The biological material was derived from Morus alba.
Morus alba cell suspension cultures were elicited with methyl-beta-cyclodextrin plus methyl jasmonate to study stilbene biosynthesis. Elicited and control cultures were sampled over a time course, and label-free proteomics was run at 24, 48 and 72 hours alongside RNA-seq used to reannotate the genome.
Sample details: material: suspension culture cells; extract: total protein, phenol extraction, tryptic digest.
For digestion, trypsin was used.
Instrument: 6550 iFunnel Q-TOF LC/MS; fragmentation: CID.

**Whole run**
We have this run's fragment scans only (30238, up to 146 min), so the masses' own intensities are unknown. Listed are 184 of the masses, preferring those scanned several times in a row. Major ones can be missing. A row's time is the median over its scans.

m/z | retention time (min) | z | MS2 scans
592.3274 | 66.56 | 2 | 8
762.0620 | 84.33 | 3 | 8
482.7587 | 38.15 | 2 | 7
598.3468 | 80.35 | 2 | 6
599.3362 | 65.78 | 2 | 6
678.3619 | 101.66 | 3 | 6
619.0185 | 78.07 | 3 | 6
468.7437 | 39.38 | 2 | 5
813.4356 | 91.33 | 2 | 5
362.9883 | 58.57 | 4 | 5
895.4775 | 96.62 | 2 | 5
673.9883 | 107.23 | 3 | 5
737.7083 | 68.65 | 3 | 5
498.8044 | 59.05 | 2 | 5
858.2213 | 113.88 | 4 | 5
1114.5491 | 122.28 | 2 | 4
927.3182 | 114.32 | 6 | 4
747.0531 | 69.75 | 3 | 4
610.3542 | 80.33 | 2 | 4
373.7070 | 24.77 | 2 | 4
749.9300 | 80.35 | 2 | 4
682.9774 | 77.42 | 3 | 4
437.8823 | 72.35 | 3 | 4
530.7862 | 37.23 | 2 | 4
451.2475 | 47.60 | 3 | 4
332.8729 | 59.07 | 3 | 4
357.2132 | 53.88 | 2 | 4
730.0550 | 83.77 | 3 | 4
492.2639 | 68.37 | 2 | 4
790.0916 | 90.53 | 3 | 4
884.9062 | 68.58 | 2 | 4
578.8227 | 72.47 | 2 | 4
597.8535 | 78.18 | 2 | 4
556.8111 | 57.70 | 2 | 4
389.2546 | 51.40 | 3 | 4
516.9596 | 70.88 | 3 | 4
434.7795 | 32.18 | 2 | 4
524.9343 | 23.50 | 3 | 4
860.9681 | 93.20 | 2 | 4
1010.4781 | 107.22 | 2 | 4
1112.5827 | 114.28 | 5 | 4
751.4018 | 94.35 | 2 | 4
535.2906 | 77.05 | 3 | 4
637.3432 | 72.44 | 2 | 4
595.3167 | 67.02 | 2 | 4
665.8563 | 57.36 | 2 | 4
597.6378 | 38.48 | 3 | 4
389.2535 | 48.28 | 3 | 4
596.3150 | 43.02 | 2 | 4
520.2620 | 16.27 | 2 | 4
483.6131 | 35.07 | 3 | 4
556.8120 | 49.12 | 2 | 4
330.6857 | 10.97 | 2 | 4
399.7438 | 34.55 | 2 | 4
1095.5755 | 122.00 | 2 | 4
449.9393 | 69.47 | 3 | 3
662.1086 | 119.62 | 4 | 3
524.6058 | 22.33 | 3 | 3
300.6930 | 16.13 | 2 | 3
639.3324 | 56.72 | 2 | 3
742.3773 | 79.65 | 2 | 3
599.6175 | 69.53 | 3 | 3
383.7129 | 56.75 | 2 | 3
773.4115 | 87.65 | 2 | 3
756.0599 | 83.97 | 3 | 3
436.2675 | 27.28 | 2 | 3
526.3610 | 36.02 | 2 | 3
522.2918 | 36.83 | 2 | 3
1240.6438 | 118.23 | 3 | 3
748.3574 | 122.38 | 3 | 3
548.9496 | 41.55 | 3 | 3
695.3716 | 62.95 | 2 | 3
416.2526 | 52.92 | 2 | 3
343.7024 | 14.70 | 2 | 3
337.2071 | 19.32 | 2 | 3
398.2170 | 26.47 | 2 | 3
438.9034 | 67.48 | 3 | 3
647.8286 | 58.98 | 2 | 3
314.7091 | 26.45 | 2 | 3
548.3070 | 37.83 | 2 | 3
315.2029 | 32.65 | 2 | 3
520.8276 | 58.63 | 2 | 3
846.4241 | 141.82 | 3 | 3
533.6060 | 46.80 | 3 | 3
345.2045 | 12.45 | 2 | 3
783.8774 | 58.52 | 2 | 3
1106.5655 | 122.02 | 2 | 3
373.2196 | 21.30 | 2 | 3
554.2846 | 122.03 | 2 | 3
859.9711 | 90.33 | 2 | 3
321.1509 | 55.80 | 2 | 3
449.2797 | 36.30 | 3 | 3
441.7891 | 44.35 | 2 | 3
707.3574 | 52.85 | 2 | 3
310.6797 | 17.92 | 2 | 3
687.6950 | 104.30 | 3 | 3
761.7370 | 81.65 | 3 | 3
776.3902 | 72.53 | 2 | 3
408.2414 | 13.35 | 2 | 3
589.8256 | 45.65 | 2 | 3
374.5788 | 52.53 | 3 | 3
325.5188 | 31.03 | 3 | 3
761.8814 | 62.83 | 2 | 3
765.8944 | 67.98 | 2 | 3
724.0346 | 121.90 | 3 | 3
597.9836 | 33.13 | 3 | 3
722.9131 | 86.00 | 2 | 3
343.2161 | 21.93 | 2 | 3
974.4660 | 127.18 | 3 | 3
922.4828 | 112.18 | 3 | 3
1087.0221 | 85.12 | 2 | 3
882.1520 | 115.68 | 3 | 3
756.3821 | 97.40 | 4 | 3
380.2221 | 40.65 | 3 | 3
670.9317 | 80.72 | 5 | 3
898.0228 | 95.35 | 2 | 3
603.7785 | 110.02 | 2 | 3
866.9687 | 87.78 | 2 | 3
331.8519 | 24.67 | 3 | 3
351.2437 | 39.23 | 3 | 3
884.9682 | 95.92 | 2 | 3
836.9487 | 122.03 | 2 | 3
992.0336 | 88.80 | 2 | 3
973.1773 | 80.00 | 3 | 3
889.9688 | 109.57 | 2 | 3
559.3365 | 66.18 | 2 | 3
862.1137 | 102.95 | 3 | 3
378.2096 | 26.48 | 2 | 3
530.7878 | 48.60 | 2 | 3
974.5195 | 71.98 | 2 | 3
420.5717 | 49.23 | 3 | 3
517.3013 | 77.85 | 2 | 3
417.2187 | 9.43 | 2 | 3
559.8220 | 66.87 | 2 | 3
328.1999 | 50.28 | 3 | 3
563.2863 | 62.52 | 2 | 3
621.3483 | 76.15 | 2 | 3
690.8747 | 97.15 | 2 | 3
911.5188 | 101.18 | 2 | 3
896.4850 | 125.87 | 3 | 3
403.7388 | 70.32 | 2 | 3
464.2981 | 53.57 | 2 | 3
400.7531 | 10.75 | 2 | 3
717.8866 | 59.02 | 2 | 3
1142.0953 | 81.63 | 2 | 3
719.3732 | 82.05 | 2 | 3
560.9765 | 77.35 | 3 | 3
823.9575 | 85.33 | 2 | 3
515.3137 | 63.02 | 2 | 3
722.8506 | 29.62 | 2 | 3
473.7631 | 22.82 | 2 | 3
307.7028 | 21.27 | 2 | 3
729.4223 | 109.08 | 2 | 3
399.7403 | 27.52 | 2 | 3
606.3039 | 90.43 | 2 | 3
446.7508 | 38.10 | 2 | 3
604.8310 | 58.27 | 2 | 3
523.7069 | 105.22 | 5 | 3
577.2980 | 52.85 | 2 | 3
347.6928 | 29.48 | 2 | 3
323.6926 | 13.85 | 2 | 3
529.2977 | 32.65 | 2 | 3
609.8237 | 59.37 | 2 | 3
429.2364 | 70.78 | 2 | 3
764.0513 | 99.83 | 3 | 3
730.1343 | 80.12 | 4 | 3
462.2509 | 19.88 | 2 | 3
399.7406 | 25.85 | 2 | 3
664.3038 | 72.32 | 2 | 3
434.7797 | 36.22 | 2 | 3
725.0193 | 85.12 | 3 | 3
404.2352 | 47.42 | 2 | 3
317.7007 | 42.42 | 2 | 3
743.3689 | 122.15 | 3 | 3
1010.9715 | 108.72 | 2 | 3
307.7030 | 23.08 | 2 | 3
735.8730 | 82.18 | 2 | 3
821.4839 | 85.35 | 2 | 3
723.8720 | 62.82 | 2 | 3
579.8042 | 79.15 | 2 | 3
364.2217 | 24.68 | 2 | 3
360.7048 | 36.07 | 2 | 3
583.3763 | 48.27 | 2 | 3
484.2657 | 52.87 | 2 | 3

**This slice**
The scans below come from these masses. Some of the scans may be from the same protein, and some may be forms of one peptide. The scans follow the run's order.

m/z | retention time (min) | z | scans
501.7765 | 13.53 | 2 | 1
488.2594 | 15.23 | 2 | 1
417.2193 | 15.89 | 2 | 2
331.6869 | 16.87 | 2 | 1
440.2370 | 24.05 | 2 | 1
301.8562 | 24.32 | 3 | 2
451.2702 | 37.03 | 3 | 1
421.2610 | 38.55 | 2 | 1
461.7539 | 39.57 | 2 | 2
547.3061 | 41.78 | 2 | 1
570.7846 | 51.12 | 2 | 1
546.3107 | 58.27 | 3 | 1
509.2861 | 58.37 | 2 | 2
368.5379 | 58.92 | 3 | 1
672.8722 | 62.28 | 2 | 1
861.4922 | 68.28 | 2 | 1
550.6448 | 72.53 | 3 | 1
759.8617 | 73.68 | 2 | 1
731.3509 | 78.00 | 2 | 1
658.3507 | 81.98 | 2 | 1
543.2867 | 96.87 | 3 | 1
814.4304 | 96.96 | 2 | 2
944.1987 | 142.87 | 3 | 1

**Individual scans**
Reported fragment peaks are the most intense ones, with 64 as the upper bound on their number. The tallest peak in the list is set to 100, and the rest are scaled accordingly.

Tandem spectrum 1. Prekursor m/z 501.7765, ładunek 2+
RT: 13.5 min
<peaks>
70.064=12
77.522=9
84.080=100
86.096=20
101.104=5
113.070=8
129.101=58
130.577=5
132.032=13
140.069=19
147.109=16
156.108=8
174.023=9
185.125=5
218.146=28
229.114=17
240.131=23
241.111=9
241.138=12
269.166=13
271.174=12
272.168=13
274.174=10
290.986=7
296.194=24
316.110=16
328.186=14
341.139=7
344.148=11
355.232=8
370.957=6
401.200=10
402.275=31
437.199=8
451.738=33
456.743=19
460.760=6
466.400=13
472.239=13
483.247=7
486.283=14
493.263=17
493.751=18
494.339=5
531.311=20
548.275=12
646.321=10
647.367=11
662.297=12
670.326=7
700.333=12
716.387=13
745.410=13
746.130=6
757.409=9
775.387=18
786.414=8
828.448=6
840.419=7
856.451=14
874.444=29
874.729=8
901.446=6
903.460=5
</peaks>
Fragment ions: 218.146 = y2 +AK, 402.275 = y4 +AI, 531.311 = y5 +E, 745.410 = y7 +VD, 874.444 = y8 +E, 472.239 = b4, 856.451 = b8, 129.101 = y1-18, 240.131 = b2-18, 828.448 = a8, 493.263 = parent-17^2, 316.110 = internal DEA, 84.080 = Imm-K-17, 86.096 = Imm-L/I
What it could be:
1. KEVDEAIAK (prob. 99%)
Protein: Pyruvate dehydrogenase E1 component subunit alpha (L484_027852, W9RNK6, Morus notabilis)

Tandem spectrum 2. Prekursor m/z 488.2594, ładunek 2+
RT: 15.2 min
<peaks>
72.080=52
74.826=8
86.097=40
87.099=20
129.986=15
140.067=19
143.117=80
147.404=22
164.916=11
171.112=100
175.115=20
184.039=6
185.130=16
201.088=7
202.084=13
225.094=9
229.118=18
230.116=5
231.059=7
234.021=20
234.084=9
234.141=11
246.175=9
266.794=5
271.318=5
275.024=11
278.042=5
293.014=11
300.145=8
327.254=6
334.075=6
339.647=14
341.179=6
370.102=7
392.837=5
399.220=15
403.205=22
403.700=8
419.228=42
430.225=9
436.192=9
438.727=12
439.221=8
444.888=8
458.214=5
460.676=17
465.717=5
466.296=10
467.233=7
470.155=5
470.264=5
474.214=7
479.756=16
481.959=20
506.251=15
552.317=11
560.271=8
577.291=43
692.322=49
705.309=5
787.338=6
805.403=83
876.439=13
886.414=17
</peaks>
Fragment ions: 234.141 = y2 +SK, 419.228 = y4 +GQ, 506.251 = y5 +S, 577.291 = y6 +A, 692.322 = y7 +D, 805.403 = y8 +L, 403.205 = y8^2, 876.439 = y9 +A, 438.727 = y9^2, 171.112 = b2 +VA, 399.220 = b4 +LD, 470.264 = b5 +A, 560.271 = y6-17, 143.117 = a2, 185.130 = internal AL, 229.118 = internal LD, 72.080 = Imm-V, 86.097 = Imm-L/I
What it could be:
1. VALDASGQSK (prob. 99%)
Protein: Polyadenylate-binding protein (L484_002253, W9SEC5, Morus notabilis)

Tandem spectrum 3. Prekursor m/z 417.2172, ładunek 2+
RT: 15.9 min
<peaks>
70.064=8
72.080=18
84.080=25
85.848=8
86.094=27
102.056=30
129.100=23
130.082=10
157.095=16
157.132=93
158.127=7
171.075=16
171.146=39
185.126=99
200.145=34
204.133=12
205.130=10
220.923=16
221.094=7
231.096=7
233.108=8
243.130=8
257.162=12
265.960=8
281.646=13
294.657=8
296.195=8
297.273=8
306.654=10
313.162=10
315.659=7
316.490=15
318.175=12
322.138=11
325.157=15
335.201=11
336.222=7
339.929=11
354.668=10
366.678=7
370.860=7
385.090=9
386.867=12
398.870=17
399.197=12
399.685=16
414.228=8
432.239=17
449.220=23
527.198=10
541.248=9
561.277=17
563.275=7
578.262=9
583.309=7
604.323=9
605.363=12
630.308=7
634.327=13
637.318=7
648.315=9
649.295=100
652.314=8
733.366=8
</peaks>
Fragment ions: 204.133 = y2 +GK, 318.175 = y3 +N, 449.220 = y4 +M, 578.262 = y5 +E, 649.295 = y6 +A, 325.157 = y6^2, 185.126 = b2 +AL, 129.100 = y1-18, 157.132 = a2, 84.080 = Imm-K-17, 86.094 = Imm-L/I, 102.056 = Imm-E
What it could be:
1. ALAEMNGK (prob. 90%)
Protein: Polyadenylate-binding protein (L484_002253, W9SEC5, Morus notabilis)

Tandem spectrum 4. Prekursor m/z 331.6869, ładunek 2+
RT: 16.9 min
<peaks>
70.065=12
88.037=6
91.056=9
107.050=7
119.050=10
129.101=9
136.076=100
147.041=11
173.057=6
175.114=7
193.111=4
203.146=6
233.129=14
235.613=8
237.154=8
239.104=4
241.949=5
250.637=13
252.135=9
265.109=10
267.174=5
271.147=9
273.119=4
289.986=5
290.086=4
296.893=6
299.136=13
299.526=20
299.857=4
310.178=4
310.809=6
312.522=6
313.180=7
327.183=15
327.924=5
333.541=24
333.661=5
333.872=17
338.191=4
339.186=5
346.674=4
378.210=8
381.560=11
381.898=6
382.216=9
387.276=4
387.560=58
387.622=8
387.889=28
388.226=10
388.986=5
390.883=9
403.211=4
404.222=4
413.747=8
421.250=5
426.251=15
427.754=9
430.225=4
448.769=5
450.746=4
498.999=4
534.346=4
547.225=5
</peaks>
Fragment ions: none made
What it could be: unassigned

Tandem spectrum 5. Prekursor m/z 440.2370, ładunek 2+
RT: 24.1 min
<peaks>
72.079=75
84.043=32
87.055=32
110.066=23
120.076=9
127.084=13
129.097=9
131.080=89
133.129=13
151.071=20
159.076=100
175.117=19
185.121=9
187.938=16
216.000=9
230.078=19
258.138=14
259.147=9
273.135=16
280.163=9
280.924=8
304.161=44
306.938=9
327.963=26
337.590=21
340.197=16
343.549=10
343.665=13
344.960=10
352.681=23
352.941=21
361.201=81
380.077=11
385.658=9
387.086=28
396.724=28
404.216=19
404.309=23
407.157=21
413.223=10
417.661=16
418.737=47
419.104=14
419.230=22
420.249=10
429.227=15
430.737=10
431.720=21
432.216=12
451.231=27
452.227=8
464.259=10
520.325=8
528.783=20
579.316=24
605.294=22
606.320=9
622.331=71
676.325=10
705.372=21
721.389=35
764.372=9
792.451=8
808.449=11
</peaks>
Fragment ions: 175.117 = y1 +R, 304.161 = y2 +E, 451.231 = y3 +F, 622.331 = y4 +K(carb), 721.389 = y5 +V, 361.201 = y5^2, 792.451 = y6 +A, 396.724 = y6^2, 159.076 = b2 +SA, 605.294 = y4-17, 131.080 = a2, 431.720 = parent-17^2, 72.079 = Imm-V, 84.043 = Imm-E-18
What it could be:
1. SAVK(carb)FER (prob. 90%)
Protein: 10 kDa chaperonin (L484_008030, W9QU16, Morus notabilis)

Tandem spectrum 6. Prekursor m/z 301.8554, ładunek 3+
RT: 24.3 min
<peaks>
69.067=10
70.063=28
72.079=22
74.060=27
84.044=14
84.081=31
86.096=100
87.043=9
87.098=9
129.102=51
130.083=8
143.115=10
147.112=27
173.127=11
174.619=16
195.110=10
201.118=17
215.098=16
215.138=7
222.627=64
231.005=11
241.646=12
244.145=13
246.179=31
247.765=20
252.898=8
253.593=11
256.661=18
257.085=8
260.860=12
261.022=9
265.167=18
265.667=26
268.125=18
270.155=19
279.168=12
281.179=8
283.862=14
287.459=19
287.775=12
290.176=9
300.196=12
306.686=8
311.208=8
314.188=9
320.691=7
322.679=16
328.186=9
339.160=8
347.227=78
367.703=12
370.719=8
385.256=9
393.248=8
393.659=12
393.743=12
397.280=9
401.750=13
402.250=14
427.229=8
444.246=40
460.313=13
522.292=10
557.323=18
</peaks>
Fragment ions: 147.112 = y1 +K, 74.060 = y1^2, 246.179 = y2 +V, 347.227 = y3 +T, 460.313 = y4 +I, 401.750 = y7^2 +KVD, 444.246 = b4, 222.627 = b4^2, 557.323 = b5 +I, 279.168 = b5^2, 129.102 = y1-18, 393.248 = y7-17^2, 311.208 = b3-18, 320.691 = b6-18^2, 370.719 = b7-17^2, 215.138 = internal IT, 328.186 = internal VDI, 72.079 = Imm-V, 84.081 = Imm-K-17, 86.096 = Imm-L/I
What it could be:
1. TKVDITVK (prob. 60%)
2. something unlisted (prob. 40%)
Protein: 20 kDa chaperonin, chloroplastic (L484_004086, W9R4V1, Morus notabilis), if the peptide is right

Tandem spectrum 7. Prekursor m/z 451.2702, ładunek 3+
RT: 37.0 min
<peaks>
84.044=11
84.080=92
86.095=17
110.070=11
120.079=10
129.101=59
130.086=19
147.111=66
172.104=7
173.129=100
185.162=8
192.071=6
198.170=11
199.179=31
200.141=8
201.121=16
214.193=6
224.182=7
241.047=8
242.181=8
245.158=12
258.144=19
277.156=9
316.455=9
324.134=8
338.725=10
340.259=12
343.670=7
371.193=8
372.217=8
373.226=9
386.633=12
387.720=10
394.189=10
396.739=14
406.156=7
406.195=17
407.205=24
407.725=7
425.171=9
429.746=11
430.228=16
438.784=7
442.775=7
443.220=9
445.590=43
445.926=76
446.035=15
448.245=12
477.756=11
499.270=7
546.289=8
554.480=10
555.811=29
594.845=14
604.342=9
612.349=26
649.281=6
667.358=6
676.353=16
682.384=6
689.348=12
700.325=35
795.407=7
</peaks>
Fragment ions: 147.111 = y1 +K, 448.245 = y4 +ATE, 676.353 = y6 +DI, 407.205 = y7^2 +H, 499.270 = y9^2 +LA, 555.811 = y10^2 +I, 612.349 = y11^2 +L, 338.725 = b6^2, 129.101 = y1-18, 130.086 = y1-17, 258.144 = y2-18, 430.228 = y4-18, 795.407 = y7-18, 594.845 = b11-17^2, 214.193 = a2, 445.590 = parent-17^3, 340.259 = internal LIL, 84.044 = Imm-E-18, 84.080 = Imm-K-17, 86.095 = Imm-L/I, 110.070 = Imm-H
What it could be:
1. KLILAHDIATEK (prob. 99%)
Protein: Pyruvate dehydrogenase E1 component subunit alpha (L484_027852, W9RNK6, Morus notabilis)

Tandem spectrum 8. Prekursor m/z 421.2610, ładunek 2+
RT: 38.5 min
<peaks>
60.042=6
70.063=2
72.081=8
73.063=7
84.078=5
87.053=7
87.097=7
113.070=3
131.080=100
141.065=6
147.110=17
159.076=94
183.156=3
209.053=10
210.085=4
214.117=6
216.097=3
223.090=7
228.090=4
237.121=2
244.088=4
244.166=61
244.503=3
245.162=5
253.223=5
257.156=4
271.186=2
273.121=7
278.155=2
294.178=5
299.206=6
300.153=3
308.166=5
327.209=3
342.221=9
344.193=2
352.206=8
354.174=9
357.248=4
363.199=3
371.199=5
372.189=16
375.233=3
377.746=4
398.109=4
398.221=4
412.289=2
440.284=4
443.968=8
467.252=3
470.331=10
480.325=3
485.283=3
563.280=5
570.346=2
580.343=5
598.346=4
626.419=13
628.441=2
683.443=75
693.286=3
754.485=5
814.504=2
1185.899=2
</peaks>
Fragment ions: 244.166 = y2 +PK, 357.248 = y3 +L, 470.331 = y4 +L, 626.419 = y6 +GV, 683.443 = y7 +G, 342.221 = y7^2, 754.485 = y8 +A, 377.746 = y8^2, 159.076 = b2 +SA, 216.097 = b3 +G, 273.121 = b4 +G, 372.189 = b5 +V, 598.346 = b7 +LL, 141.065 = b2-18, 354.174 = b5-18, 580.343 = b7-18, 131.080 = a2, 344.193 = a5, 214.117 = internal GGV, 70.063 = Imm-P, 72.081 = Imm-V
What it could be:
1. SAGGVLLPK (prob. 99%)
Protein: 10 kDa chaperonin (L484_008030, W9QU16, Morus notabilis)

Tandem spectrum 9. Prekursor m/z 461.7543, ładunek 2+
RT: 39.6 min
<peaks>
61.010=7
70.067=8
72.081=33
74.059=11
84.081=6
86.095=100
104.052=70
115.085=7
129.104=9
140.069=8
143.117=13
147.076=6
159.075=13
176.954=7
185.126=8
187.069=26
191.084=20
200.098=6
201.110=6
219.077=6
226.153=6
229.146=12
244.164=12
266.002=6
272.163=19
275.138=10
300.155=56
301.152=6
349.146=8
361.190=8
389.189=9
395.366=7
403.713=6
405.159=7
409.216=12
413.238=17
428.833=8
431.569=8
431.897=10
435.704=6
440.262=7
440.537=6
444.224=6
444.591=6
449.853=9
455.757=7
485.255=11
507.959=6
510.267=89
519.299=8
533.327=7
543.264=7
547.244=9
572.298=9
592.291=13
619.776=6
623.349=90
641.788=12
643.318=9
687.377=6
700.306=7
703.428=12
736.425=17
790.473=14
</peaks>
Fragment ions: 409.216 = y3 +AYR, 510.267 = y4 +T, 623.349 = y5 +I, 736.425 = y6 +I, 187.069 = b2 +DA, 300.155 = b3 +I, 413.238 = b4 +I, 159.075 = a2, 272.163 = a3, 185.126 = internal AI, 74.059 = Imm-T, 86.095 = Imm-L/I
What it could be:
1. DAIITAYR (prob. 90%)
Protein: Pyruvate dehydrogenase E1 component subunit alpha (L484_027852, W9RNK6, Morus notabilis)

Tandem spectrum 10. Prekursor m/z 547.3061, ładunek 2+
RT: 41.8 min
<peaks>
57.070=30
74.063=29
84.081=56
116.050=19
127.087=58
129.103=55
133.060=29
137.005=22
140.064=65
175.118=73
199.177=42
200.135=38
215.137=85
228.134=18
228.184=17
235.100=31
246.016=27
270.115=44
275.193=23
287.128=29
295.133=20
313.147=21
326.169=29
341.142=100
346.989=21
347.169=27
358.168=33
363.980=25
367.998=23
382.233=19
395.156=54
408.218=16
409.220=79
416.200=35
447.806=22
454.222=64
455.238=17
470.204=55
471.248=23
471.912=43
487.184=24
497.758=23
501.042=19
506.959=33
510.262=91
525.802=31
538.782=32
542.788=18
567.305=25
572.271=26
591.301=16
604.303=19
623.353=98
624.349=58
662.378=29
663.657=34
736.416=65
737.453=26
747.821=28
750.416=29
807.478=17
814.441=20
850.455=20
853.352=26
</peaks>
Relative to scan 9, this peptide measures about 171.10 Da heavier. The peaks in common include that scan's y3, y4 and y5. Shifted by that mass: that scan's b2 to 358.168 (b3 here), b3 to 471.248 (b4 here).
Fragment ions: 175.118 = y1 +R, 409.220 = y3 +AY, 510.262 = y4 +T, 623.353 = y5 +I, 807.478 = y7 +AI, 287.128 = b2 +K(carb)D, 358.168 = b3 +A, 471.248 = b4 +I, 341.142 = b3-17, 454.222 = b4-17, 567.305 = b5-17, 538.782 = parent-17^2
What it could be:
1. K(carb)DAIITAYR (prob. 90%)
Protein: Pyruvate dehydrogenase E1 component subunit alpha (L484_027852, W9RNK6, Morus notabilis)

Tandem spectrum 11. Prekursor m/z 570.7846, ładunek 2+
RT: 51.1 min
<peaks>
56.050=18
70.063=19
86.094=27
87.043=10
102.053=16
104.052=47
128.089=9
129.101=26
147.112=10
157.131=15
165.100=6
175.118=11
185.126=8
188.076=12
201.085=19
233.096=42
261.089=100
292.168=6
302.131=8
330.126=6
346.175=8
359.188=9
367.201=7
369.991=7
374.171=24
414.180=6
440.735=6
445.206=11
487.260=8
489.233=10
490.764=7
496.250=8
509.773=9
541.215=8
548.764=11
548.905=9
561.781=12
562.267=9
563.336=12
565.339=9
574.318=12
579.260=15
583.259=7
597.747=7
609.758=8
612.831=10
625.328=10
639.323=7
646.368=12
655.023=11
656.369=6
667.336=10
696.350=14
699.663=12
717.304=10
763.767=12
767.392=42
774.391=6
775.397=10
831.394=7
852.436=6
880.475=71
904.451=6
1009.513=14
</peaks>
Fragment ions: 147.112 = y1 +K, 625.328 = y5, 696.350 = y6 +A, 767.392 = y7 +A, 880.475 = y8 +I, 440.735 = y8^2, 1009.513 = y9 +E, 261.089 = b2 +ME, 374.171 = b3 +I, 445.206 = b4 +A, 831.394 = b8, 129.101 = y1-18, 496.250 = y9-18^2, 233.096 = a2, 346.175 = a3, 561.781 = parent-18^2, 562.267 = parent-17^2, 157.131 = internal IA-28, 185.126 = internal IA, 86.094 = Imm-L/I, 104.052 = Imm-M
What it could be:
1. MEIAADSLYK (prob. 99%)
Protein: Pyruvate dehydrogenase E1 component subunit alpha (L484_027852, W9RNK6, Morus notabilis)

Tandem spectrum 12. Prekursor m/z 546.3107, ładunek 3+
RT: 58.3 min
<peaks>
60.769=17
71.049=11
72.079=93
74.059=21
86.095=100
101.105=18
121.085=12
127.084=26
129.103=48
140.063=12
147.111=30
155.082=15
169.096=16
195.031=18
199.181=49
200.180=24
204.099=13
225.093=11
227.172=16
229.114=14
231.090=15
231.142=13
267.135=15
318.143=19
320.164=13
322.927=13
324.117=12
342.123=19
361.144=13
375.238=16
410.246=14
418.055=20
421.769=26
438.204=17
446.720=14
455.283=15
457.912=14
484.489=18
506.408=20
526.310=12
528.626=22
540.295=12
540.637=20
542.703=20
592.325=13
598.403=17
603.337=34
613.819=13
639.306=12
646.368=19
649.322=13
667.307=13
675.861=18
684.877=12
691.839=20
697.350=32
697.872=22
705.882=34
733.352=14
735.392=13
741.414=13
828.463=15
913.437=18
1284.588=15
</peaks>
Fragment ions: none made
What it could be: no confident match

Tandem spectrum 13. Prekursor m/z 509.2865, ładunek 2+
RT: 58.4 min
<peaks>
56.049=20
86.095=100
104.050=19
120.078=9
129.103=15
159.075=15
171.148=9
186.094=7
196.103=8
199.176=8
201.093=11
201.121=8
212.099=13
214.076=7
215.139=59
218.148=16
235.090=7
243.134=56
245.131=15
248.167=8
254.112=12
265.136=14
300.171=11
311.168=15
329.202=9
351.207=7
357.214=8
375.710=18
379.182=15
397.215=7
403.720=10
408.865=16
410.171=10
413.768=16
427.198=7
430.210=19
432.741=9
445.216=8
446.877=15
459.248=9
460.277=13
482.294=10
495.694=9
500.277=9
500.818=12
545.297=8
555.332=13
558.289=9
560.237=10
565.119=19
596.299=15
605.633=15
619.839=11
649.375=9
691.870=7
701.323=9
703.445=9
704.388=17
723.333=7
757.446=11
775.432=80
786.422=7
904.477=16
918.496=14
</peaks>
Fragment ions: 218.148 = y2 +AK, 460.277 = y4 +LE, 704.388 = y6 +ML, 775.432 = y7 +A, 904.477 = y8 +E, 243.134 = b2 +LE, 445.216 = b4 +AM, 558.289 = b5 +L, 129.103 = y1-18, 201.121 = y2-17, 427.198 = b4-18, 215.139 = a2, 500.277 = parent-18^2, 245.131 = internal ML, 86.095 = Imm-L/I, 104.050 = Imm-M
What it could be:
1. LEAMLLEAK (prob. 99%)
Protein: ER membrane protein complex subunit 2 (L484_006164, W9QKC4, Morus notabilis)

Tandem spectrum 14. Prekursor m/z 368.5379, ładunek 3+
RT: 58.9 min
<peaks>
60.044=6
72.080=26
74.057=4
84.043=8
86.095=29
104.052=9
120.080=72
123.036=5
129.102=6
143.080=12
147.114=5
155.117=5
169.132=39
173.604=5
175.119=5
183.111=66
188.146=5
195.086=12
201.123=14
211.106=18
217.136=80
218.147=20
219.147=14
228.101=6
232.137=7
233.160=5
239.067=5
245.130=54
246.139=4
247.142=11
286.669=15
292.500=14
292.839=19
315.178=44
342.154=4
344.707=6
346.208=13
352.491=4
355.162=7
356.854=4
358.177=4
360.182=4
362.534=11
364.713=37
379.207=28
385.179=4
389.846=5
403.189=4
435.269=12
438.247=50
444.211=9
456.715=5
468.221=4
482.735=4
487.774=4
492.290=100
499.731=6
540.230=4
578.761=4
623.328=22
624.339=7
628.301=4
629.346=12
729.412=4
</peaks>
Fragment ions: 175.119 = y1 +R, 435.269 = y3 +FL, 286.669 = y4^2 +H, 629.346 = y5 +G, 315.178 = y5^2, 364.713 = y6^2 +V, 438.247 = y7^2 +F, 292.500 = y7^3, 487.774 = y8^2 +V, 211.106 = b2-18, 358.177 = b3-18, 201.123 = a2, 362.534 = parent-18^3, 342.154 = internal GHF, 72.080 = Imm-V, 84.043 = Imm-E-18, 86.095 = Imm-L/I, 120.080 = Imm-F
What it could be:
1. EVFVGHFLR (prob. 99%)
Protein: Polyadenylate-binding protein (L484_002253, W9SEC5, Morus notabilis)

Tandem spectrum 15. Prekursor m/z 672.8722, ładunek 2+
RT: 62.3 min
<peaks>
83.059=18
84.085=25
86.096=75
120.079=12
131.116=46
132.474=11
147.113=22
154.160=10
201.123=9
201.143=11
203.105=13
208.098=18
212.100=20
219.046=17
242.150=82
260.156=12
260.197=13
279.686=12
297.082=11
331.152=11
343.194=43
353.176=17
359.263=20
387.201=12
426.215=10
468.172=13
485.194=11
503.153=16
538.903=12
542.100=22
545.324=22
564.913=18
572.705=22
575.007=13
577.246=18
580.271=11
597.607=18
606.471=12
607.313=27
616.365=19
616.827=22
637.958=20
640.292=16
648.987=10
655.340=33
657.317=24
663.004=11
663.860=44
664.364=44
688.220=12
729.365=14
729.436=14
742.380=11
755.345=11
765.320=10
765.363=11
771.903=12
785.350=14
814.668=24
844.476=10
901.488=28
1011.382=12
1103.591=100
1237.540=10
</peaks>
Fragment ions: 147.113 = y1 +K, 260.197 = y2 +L, 359.263 = y3 +V, 545.324 = y5 +AD, 616.365 = y6 +A, 729.436 = y7 +L, 844.476 = y8 +D, 901.488 = y9 +G, 1103.591 = y11 +TT, 242.150 = b2 +IQ, 343.194 = b3 +T, 729.365 = b7, 607.313 = y12-18^2, 663.860 = parent-18^2, 664.364 = parent-17^2, 86.096 = Imm-L/I
What it could be:
1. IQTTGDLAADVLK (prob. 99%)
Protein: DNA-directed RNA polymerases I and III subunit RPAC2 (L484_006039, W9QP58, Morus notabilis)

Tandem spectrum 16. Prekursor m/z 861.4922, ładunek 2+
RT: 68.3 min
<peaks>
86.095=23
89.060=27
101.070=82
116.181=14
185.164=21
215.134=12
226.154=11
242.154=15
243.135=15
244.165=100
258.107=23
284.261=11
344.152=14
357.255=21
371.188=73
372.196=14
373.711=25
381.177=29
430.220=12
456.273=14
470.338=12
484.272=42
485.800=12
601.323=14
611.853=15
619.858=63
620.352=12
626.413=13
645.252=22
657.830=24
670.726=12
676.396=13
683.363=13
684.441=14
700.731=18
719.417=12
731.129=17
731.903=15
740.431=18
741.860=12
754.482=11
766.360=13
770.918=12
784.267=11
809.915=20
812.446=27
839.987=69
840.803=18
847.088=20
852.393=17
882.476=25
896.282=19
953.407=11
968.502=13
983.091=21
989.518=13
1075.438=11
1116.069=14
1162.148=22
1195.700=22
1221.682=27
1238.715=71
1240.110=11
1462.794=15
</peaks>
Compared with scan 8, this peptide measures about 880.46 Da heavier. Recurring here: scan 8's y2, y3, y4, y6 and y8.
Fragment ions: 244.165 = y2 +PK, 357.255 = y3 +L, 470.338 = y4 +L, 626.413 = y6 +GV, 754.482 = y8 +AG, 1238.715 = y12, 619.858 = y12^2, 676.396 = y13^2 +L, 740.431 = y14^2 +Q, 243.135 = b2 +LE, 371.188 = b3 +Q, 484.272 = b4 +L, 968.502 = b8, 683.363 = b13^2, 226.154 = y2-18, 1221.682 = y12-17, 731.903 = y14-17^2, 86.095 = Imm-L/I, 101.070 = Imm-Q
What it could be:
1. LEQLPEK(carb)SAGGVLLPK (prob. 85%)
2. something unlisted (prob. 15%)
Protein: 10 kDa chaperonin (L484_008030, W9QU16, Morus notabilis)

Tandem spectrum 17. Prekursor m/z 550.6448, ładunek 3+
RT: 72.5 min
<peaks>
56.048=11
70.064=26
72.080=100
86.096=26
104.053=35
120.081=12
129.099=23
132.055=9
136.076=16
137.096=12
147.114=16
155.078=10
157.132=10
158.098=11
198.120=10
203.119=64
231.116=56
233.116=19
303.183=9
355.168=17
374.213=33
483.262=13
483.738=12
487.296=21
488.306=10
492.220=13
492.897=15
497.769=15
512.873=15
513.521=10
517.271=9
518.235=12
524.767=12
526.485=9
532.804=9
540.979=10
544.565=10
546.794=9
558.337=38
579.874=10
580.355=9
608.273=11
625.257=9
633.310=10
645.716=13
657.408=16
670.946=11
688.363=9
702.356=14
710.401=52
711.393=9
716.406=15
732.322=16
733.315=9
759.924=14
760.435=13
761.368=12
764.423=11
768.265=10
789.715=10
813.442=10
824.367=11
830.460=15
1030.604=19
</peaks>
Fragment ions: 303.183 = y2 +QR, 374.213 = y3 +A, 487.296 = y4 +L, 558.337 = y5 +A, 657.408 = y6 +V, 1030.604 = y9 +PLY, 710.401 = y12^2 +FNK, 231.116 = b2 +MV, 492.220 = b4 +FN, 830.460 = b7 +KPL, 546.794 = b9^2 +YV, 813.442 = b7-17, 203.119 = a2, 70.064 = Imm-P, 72.080 = Imm-V, 86.096 = Imm-L/I, 104.053 = Imm-M, 120.081 = Imm-F, 136.076 = Imm-Y
What it could be:
1. MVFNKPLYVALAQR (prob. 99%)
Protein: Polyadenylate-binding protein (L484_002253, W9SEC5, Morus notabilis)

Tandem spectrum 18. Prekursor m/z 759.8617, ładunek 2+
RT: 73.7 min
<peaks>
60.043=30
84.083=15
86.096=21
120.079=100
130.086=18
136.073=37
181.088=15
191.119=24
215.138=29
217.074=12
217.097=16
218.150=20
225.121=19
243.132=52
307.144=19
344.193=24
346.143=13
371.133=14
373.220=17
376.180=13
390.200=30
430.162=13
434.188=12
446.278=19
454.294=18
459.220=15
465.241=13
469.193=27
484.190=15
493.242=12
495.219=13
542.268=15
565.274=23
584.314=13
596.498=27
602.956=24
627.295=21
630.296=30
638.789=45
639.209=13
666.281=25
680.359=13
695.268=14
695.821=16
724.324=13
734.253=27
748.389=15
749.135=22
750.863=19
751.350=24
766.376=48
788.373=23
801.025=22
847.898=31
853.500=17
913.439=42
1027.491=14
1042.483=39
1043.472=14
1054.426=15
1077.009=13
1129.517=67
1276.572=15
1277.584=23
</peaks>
Fragment ions: 307.144 = y2 +C(cam)K, 495.219 = y4 +TS, 766.376 = y7 +GTI, 913.439 = y8 +F, 1042.483 = y9 +E, 1129.517 = y10 +S, 565.274 = y10^2, 1276.572 = y11 +F, 638.789 = y11^2, 243.132 = b2 +EL, 390.200 = b3 +F, 130.086 = y1-17, 630.296 = y11-17^2, 225.121 = b2-18, 459.220 = b4-18, 215.138 = a2, 750.863 = parent-18^2, 751.350 = parent-17^2, 60.043 = Imm-S, 86.096 = Imm-L/I, 120.079 = Imm-F, 1277.584 = y11 iso1
What it could be:
1. ELFSEFGTITSC(cam)K (prob. 99%)
Protein: Polyadenylate-binding protein (L484_002253, W9SEC5, Morus notabilis)

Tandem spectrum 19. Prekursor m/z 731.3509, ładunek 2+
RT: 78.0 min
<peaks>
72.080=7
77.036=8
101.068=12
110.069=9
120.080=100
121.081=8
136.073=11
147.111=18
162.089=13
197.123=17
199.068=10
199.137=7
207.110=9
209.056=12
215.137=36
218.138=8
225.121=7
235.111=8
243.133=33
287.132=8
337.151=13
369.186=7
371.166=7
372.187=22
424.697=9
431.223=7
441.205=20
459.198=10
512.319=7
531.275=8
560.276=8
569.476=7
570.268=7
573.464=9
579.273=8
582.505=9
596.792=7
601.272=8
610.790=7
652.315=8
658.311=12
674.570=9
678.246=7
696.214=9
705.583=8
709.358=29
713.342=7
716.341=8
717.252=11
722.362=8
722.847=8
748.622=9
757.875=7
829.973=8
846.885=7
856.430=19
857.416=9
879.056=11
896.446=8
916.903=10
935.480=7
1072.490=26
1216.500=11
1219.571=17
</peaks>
Compared with scan 18, the neutral mass is about 57.02 Da lighter. Shared peaks include that scan's b2. Shifted by that mass: scan 18's y7 to 709.358, y8 to 856.430, y10 to 1072.490, y11 to 1219.571.
Fragment ions: 147.111 = y1 +K, 337.151 = y3 +SC, 709.358 = y7, 856.430 = y8 +F, 1072.490 = y10 +SE, 1219.571 = y11 +F, 243.133 = b2 +EL, 601.272 = y11-18^2, 658.311 = y12-17^2, 225.121 = b2-18, 372.187 = b3-18, 215.137 = a2, 722.847 = parent-17^2, 120.080 = Imm-F, 121.081 = Imm-F iso1
What it could be:
1. ELFSEFGTITSCK (prob. 99%)
Protein: Polyadenylate-binding protein (L484_002253, W9SEC5, Morus notabilis)

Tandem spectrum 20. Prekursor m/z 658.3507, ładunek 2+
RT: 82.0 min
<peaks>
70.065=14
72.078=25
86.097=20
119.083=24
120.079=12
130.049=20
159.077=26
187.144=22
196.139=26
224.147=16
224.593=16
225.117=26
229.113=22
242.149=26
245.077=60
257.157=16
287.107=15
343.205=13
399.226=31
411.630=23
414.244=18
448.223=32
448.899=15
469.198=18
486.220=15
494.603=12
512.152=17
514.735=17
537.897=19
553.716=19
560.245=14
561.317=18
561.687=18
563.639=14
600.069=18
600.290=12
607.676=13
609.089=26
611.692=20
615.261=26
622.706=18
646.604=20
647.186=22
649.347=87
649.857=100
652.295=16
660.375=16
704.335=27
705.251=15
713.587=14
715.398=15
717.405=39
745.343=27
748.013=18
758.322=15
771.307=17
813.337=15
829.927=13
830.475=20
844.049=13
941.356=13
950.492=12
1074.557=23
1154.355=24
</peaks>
Fragment ions: 448.223 = y3 +SWR, 561.317 = y4 +L, 660.375 = y5 +V, 717.405 = y6 +G, 830.475 = y7 +L, 1074.557 = y9 +DE, 242.149 = b2 +QL, 486.220 = b4 +DE, 469.198 = b4-17, 649.347 = parent-18^2, 399.226 = internal ELGV, 72.078 = Imm-V, 86.097 = Imm-L/I
What it could be:
1. QLDELGVLSWR (prob. 99%)
Protein: Acireductone dioxygenase (L484_013321, W9SLZ2, Morus notabilis)

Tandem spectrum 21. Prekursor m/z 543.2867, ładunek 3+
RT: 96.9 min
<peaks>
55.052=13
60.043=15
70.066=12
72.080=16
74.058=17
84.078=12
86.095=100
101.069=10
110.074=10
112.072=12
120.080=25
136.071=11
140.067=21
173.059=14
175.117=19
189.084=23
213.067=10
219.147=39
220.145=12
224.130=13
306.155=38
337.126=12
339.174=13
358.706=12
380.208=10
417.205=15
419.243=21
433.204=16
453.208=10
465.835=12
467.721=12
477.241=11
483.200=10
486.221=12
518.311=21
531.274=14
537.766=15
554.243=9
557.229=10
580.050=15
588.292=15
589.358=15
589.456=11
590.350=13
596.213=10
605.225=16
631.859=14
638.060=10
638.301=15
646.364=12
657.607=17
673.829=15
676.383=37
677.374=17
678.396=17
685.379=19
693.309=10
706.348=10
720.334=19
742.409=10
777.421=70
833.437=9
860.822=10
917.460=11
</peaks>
Fragment ions: 175.117 = y1 +R, 306.155 = y2 +M, 419.243 = y3 +L, 518.311 = y4 +V, 589.358 = y5 +A, 676.383 = y6 +S, 777.421 = y7 +T, 433.204 = b4, 380.208 = y7-18^2, 720.334 = b7-18, 219.147 = a2, 189.084 = internal TS, 60.043 = Imm-S, 72.080 = Imm-V, 86.095 = Imm-L/I, 120.080 = Imm-F
What it could be:
1. VFGEFGTITSAVLMR (prob. 99%)
Protein: Polyadenylate-binding protein (L484_002253, W9SEC5, Morus notabilis)

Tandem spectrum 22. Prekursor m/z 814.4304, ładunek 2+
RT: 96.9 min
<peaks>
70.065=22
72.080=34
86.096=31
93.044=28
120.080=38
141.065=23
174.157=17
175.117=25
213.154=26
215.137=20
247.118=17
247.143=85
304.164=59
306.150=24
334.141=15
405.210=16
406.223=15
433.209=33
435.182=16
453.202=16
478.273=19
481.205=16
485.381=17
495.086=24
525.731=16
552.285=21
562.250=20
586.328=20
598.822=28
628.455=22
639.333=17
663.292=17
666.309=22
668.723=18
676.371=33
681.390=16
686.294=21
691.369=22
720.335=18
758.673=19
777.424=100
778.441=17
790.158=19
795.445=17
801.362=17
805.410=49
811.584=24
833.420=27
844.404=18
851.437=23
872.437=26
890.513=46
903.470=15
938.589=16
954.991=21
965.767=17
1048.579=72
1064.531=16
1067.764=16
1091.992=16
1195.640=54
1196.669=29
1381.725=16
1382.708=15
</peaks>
Same neutral mass as scan 21, in a different charge state and at about the same time. The peaks in common include scan 21's b4, y1, y6 and y7.
Fragment ions: 175.117 = y1 +R, 676.371 = y6, 777.424 = y7 +T, 890.513 = y8 +I, 1048.579 = y10 +GT, 1195.640 = y11 +F, 1381.725 = y13 +GE, 691.369 = y13^2, 247.143 = b2 +VF, 304.164 = b3 +G, 433.209 = b4 +E, 851.437 = b8, 720.335 = b7-18, 833.420 = b8-18, 405.210 = a4, 805.410 = parent-18^2, 215.137 = internal TI, 334.141 = internal FGE, 481.205 = internal FGEF, 72.080 = Imm-V, 86.096 = Imm-L/I, 120.080 = Imm-F
What it could be:
1. VFGEFGTITSAVLMR (prob. 99%)
Protein: Polyadenylate-binding protein (L484_002253, W9SEC5, Morus notabilis)

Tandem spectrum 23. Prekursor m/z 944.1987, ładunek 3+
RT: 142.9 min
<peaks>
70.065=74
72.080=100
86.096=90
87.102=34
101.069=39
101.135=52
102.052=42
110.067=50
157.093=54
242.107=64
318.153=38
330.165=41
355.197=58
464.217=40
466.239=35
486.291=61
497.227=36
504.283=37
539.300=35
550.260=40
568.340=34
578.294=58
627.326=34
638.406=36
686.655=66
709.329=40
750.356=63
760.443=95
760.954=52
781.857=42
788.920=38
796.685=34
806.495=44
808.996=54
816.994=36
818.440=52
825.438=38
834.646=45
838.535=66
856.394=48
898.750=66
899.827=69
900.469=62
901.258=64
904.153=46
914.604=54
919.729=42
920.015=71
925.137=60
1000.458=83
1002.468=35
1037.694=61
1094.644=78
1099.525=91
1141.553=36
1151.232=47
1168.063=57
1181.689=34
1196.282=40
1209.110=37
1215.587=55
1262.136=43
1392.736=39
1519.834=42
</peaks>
Fragment ions: 578.294 = y5, 709.329 = y6 +M, 856.394 = y7 +F, 1000.458 = y9 +GS, 1099.525 = y10 +V, 550.260 = y10^2, 825.438 = y15^2, 568.340 = b7, 1094.644 = b13, 1181.689 = b14 +S, 464.217 = y4-17, 70.065 = Imm-P, 72.080 = Imm-V, 86.096 = Imm-L/I, 101.069 = Imm-Q
What it could be:
1. VIGGGIAGLLTAASPIQIVVGSFMPNGYK (prob. 90%)
Protein: AT-hook motif nuclear-localized protein (L484_012793, W9SZ55, Morus notabilis)

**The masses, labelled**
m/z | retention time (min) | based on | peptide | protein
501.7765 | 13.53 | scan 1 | KEVDEAIAK | Pyruvate dehydrogenase E1 component subunit alpha (W9RNK6)
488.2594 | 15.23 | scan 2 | VALDASGQSK | Polyadenylate-binding protein (W9SEC5)
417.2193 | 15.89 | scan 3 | ALAEMNGK | Polyadenylate-binding protein (W9SEC5)
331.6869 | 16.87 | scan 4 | not assigned | -
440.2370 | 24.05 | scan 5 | SAVK(carb)FER | 10 kDa chaperonin (W9QU16)
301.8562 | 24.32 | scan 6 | TKVDITVK (uncertain) | 20 kDa chaperonin, chloroplastic (W9R4V1), if the peptide is right
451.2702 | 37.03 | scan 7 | KLILAHDIATEK | Pyruvate dehydrogenase E1 component subunit alpha (W9RNK6)
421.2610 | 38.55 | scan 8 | SAGGVLLPK | 10 kDa chaperonin (W9QU16)
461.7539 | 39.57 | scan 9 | DAIITAYR | Pyruvate dehydrogenase E1 component subunit alpha (W9RNK6)
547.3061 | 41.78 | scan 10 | K(carb)DAIITAYR | Pyruvate dehydrogenase E1 component subunit alpha (W9RNK6)
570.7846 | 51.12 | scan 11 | MEIAADSLYK | Pyruvate dehydrogenase E1 component subunit alpha (W9RNK6)
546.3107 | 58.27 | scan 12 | not assigned | -
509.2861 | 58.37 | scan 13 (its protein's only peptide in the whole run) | LEAMLLEAK | ER membrane protein complex subunit 2 (W9QKC4) (rests on one peptide)
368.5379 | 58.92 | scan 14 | EVFVGHFLR | Polyadenylate-binding protein (W9SEC5)
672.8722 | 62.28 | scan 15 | IQTTGDLAADVLK | DNA-directed RNA polymerases I and III subunit RPAC2 (W9QP58)
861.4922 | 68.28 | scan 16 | LEQLPEK(carb)SAGGVLLPK | 10 kDa chaperonin (W9QU16)
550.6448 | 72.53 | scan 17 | MVFNKPLYVALAQR | Polyadenylate-binding protein (W9SEC5)
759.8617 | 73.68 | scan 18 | ELFSEFGTITSC(cam)K | Polyadenylate-binding protein (W9SEC5)
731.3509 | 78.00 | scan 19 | ELFSEFGTITSCK | Polyadenylate-binding protein (W9SEC5)
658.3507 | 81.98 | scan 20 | QLDELGVLSWR | Acireductone dioxygenase (W9SLZ2)
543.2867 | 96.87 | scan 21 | VFGEFGTITSAVLMR | Polyadenylate-binding protein (W9SEC5)
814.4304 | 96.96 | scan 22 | VFGEFGTITSAVLMR | Polyadenylate-binding protein (W9SEC5)
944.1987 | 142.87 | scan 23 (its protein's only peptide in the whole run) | VIGGGIAGLLTAASPIQIVVGSFMPNGYK | AT-hook motif nuclear-localized protein (W9SZ55) (rests on one peptide)

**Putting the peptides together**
- Scans 1, 7, 9, 10 and 11: 5 peptides of Pyruvate dehydrogenase E1 component subunit alpha (L484_027852, W9RNK6, Morus notabilis). These scans cover residues 7-16, 44-52, 256-267 and 278-286 of its 324 residues.
- Scans 2, 3, 14, 17, 18, 19, 21 and 22: 6 peptides of Polyadenylate-binding protein (L484_002253, W9SEC5, Morus notabilis). These scans cover residues 147-156, 185-193, 226-240, 328-340 and 366-387 of its 639 residues.
- Scans 5, 8 and 16: 3 peptides of 10 kDa chaperonin (L484_008030, W9QU16, Morus notabilis). These scans cover residues 61-83 of its 136 residues.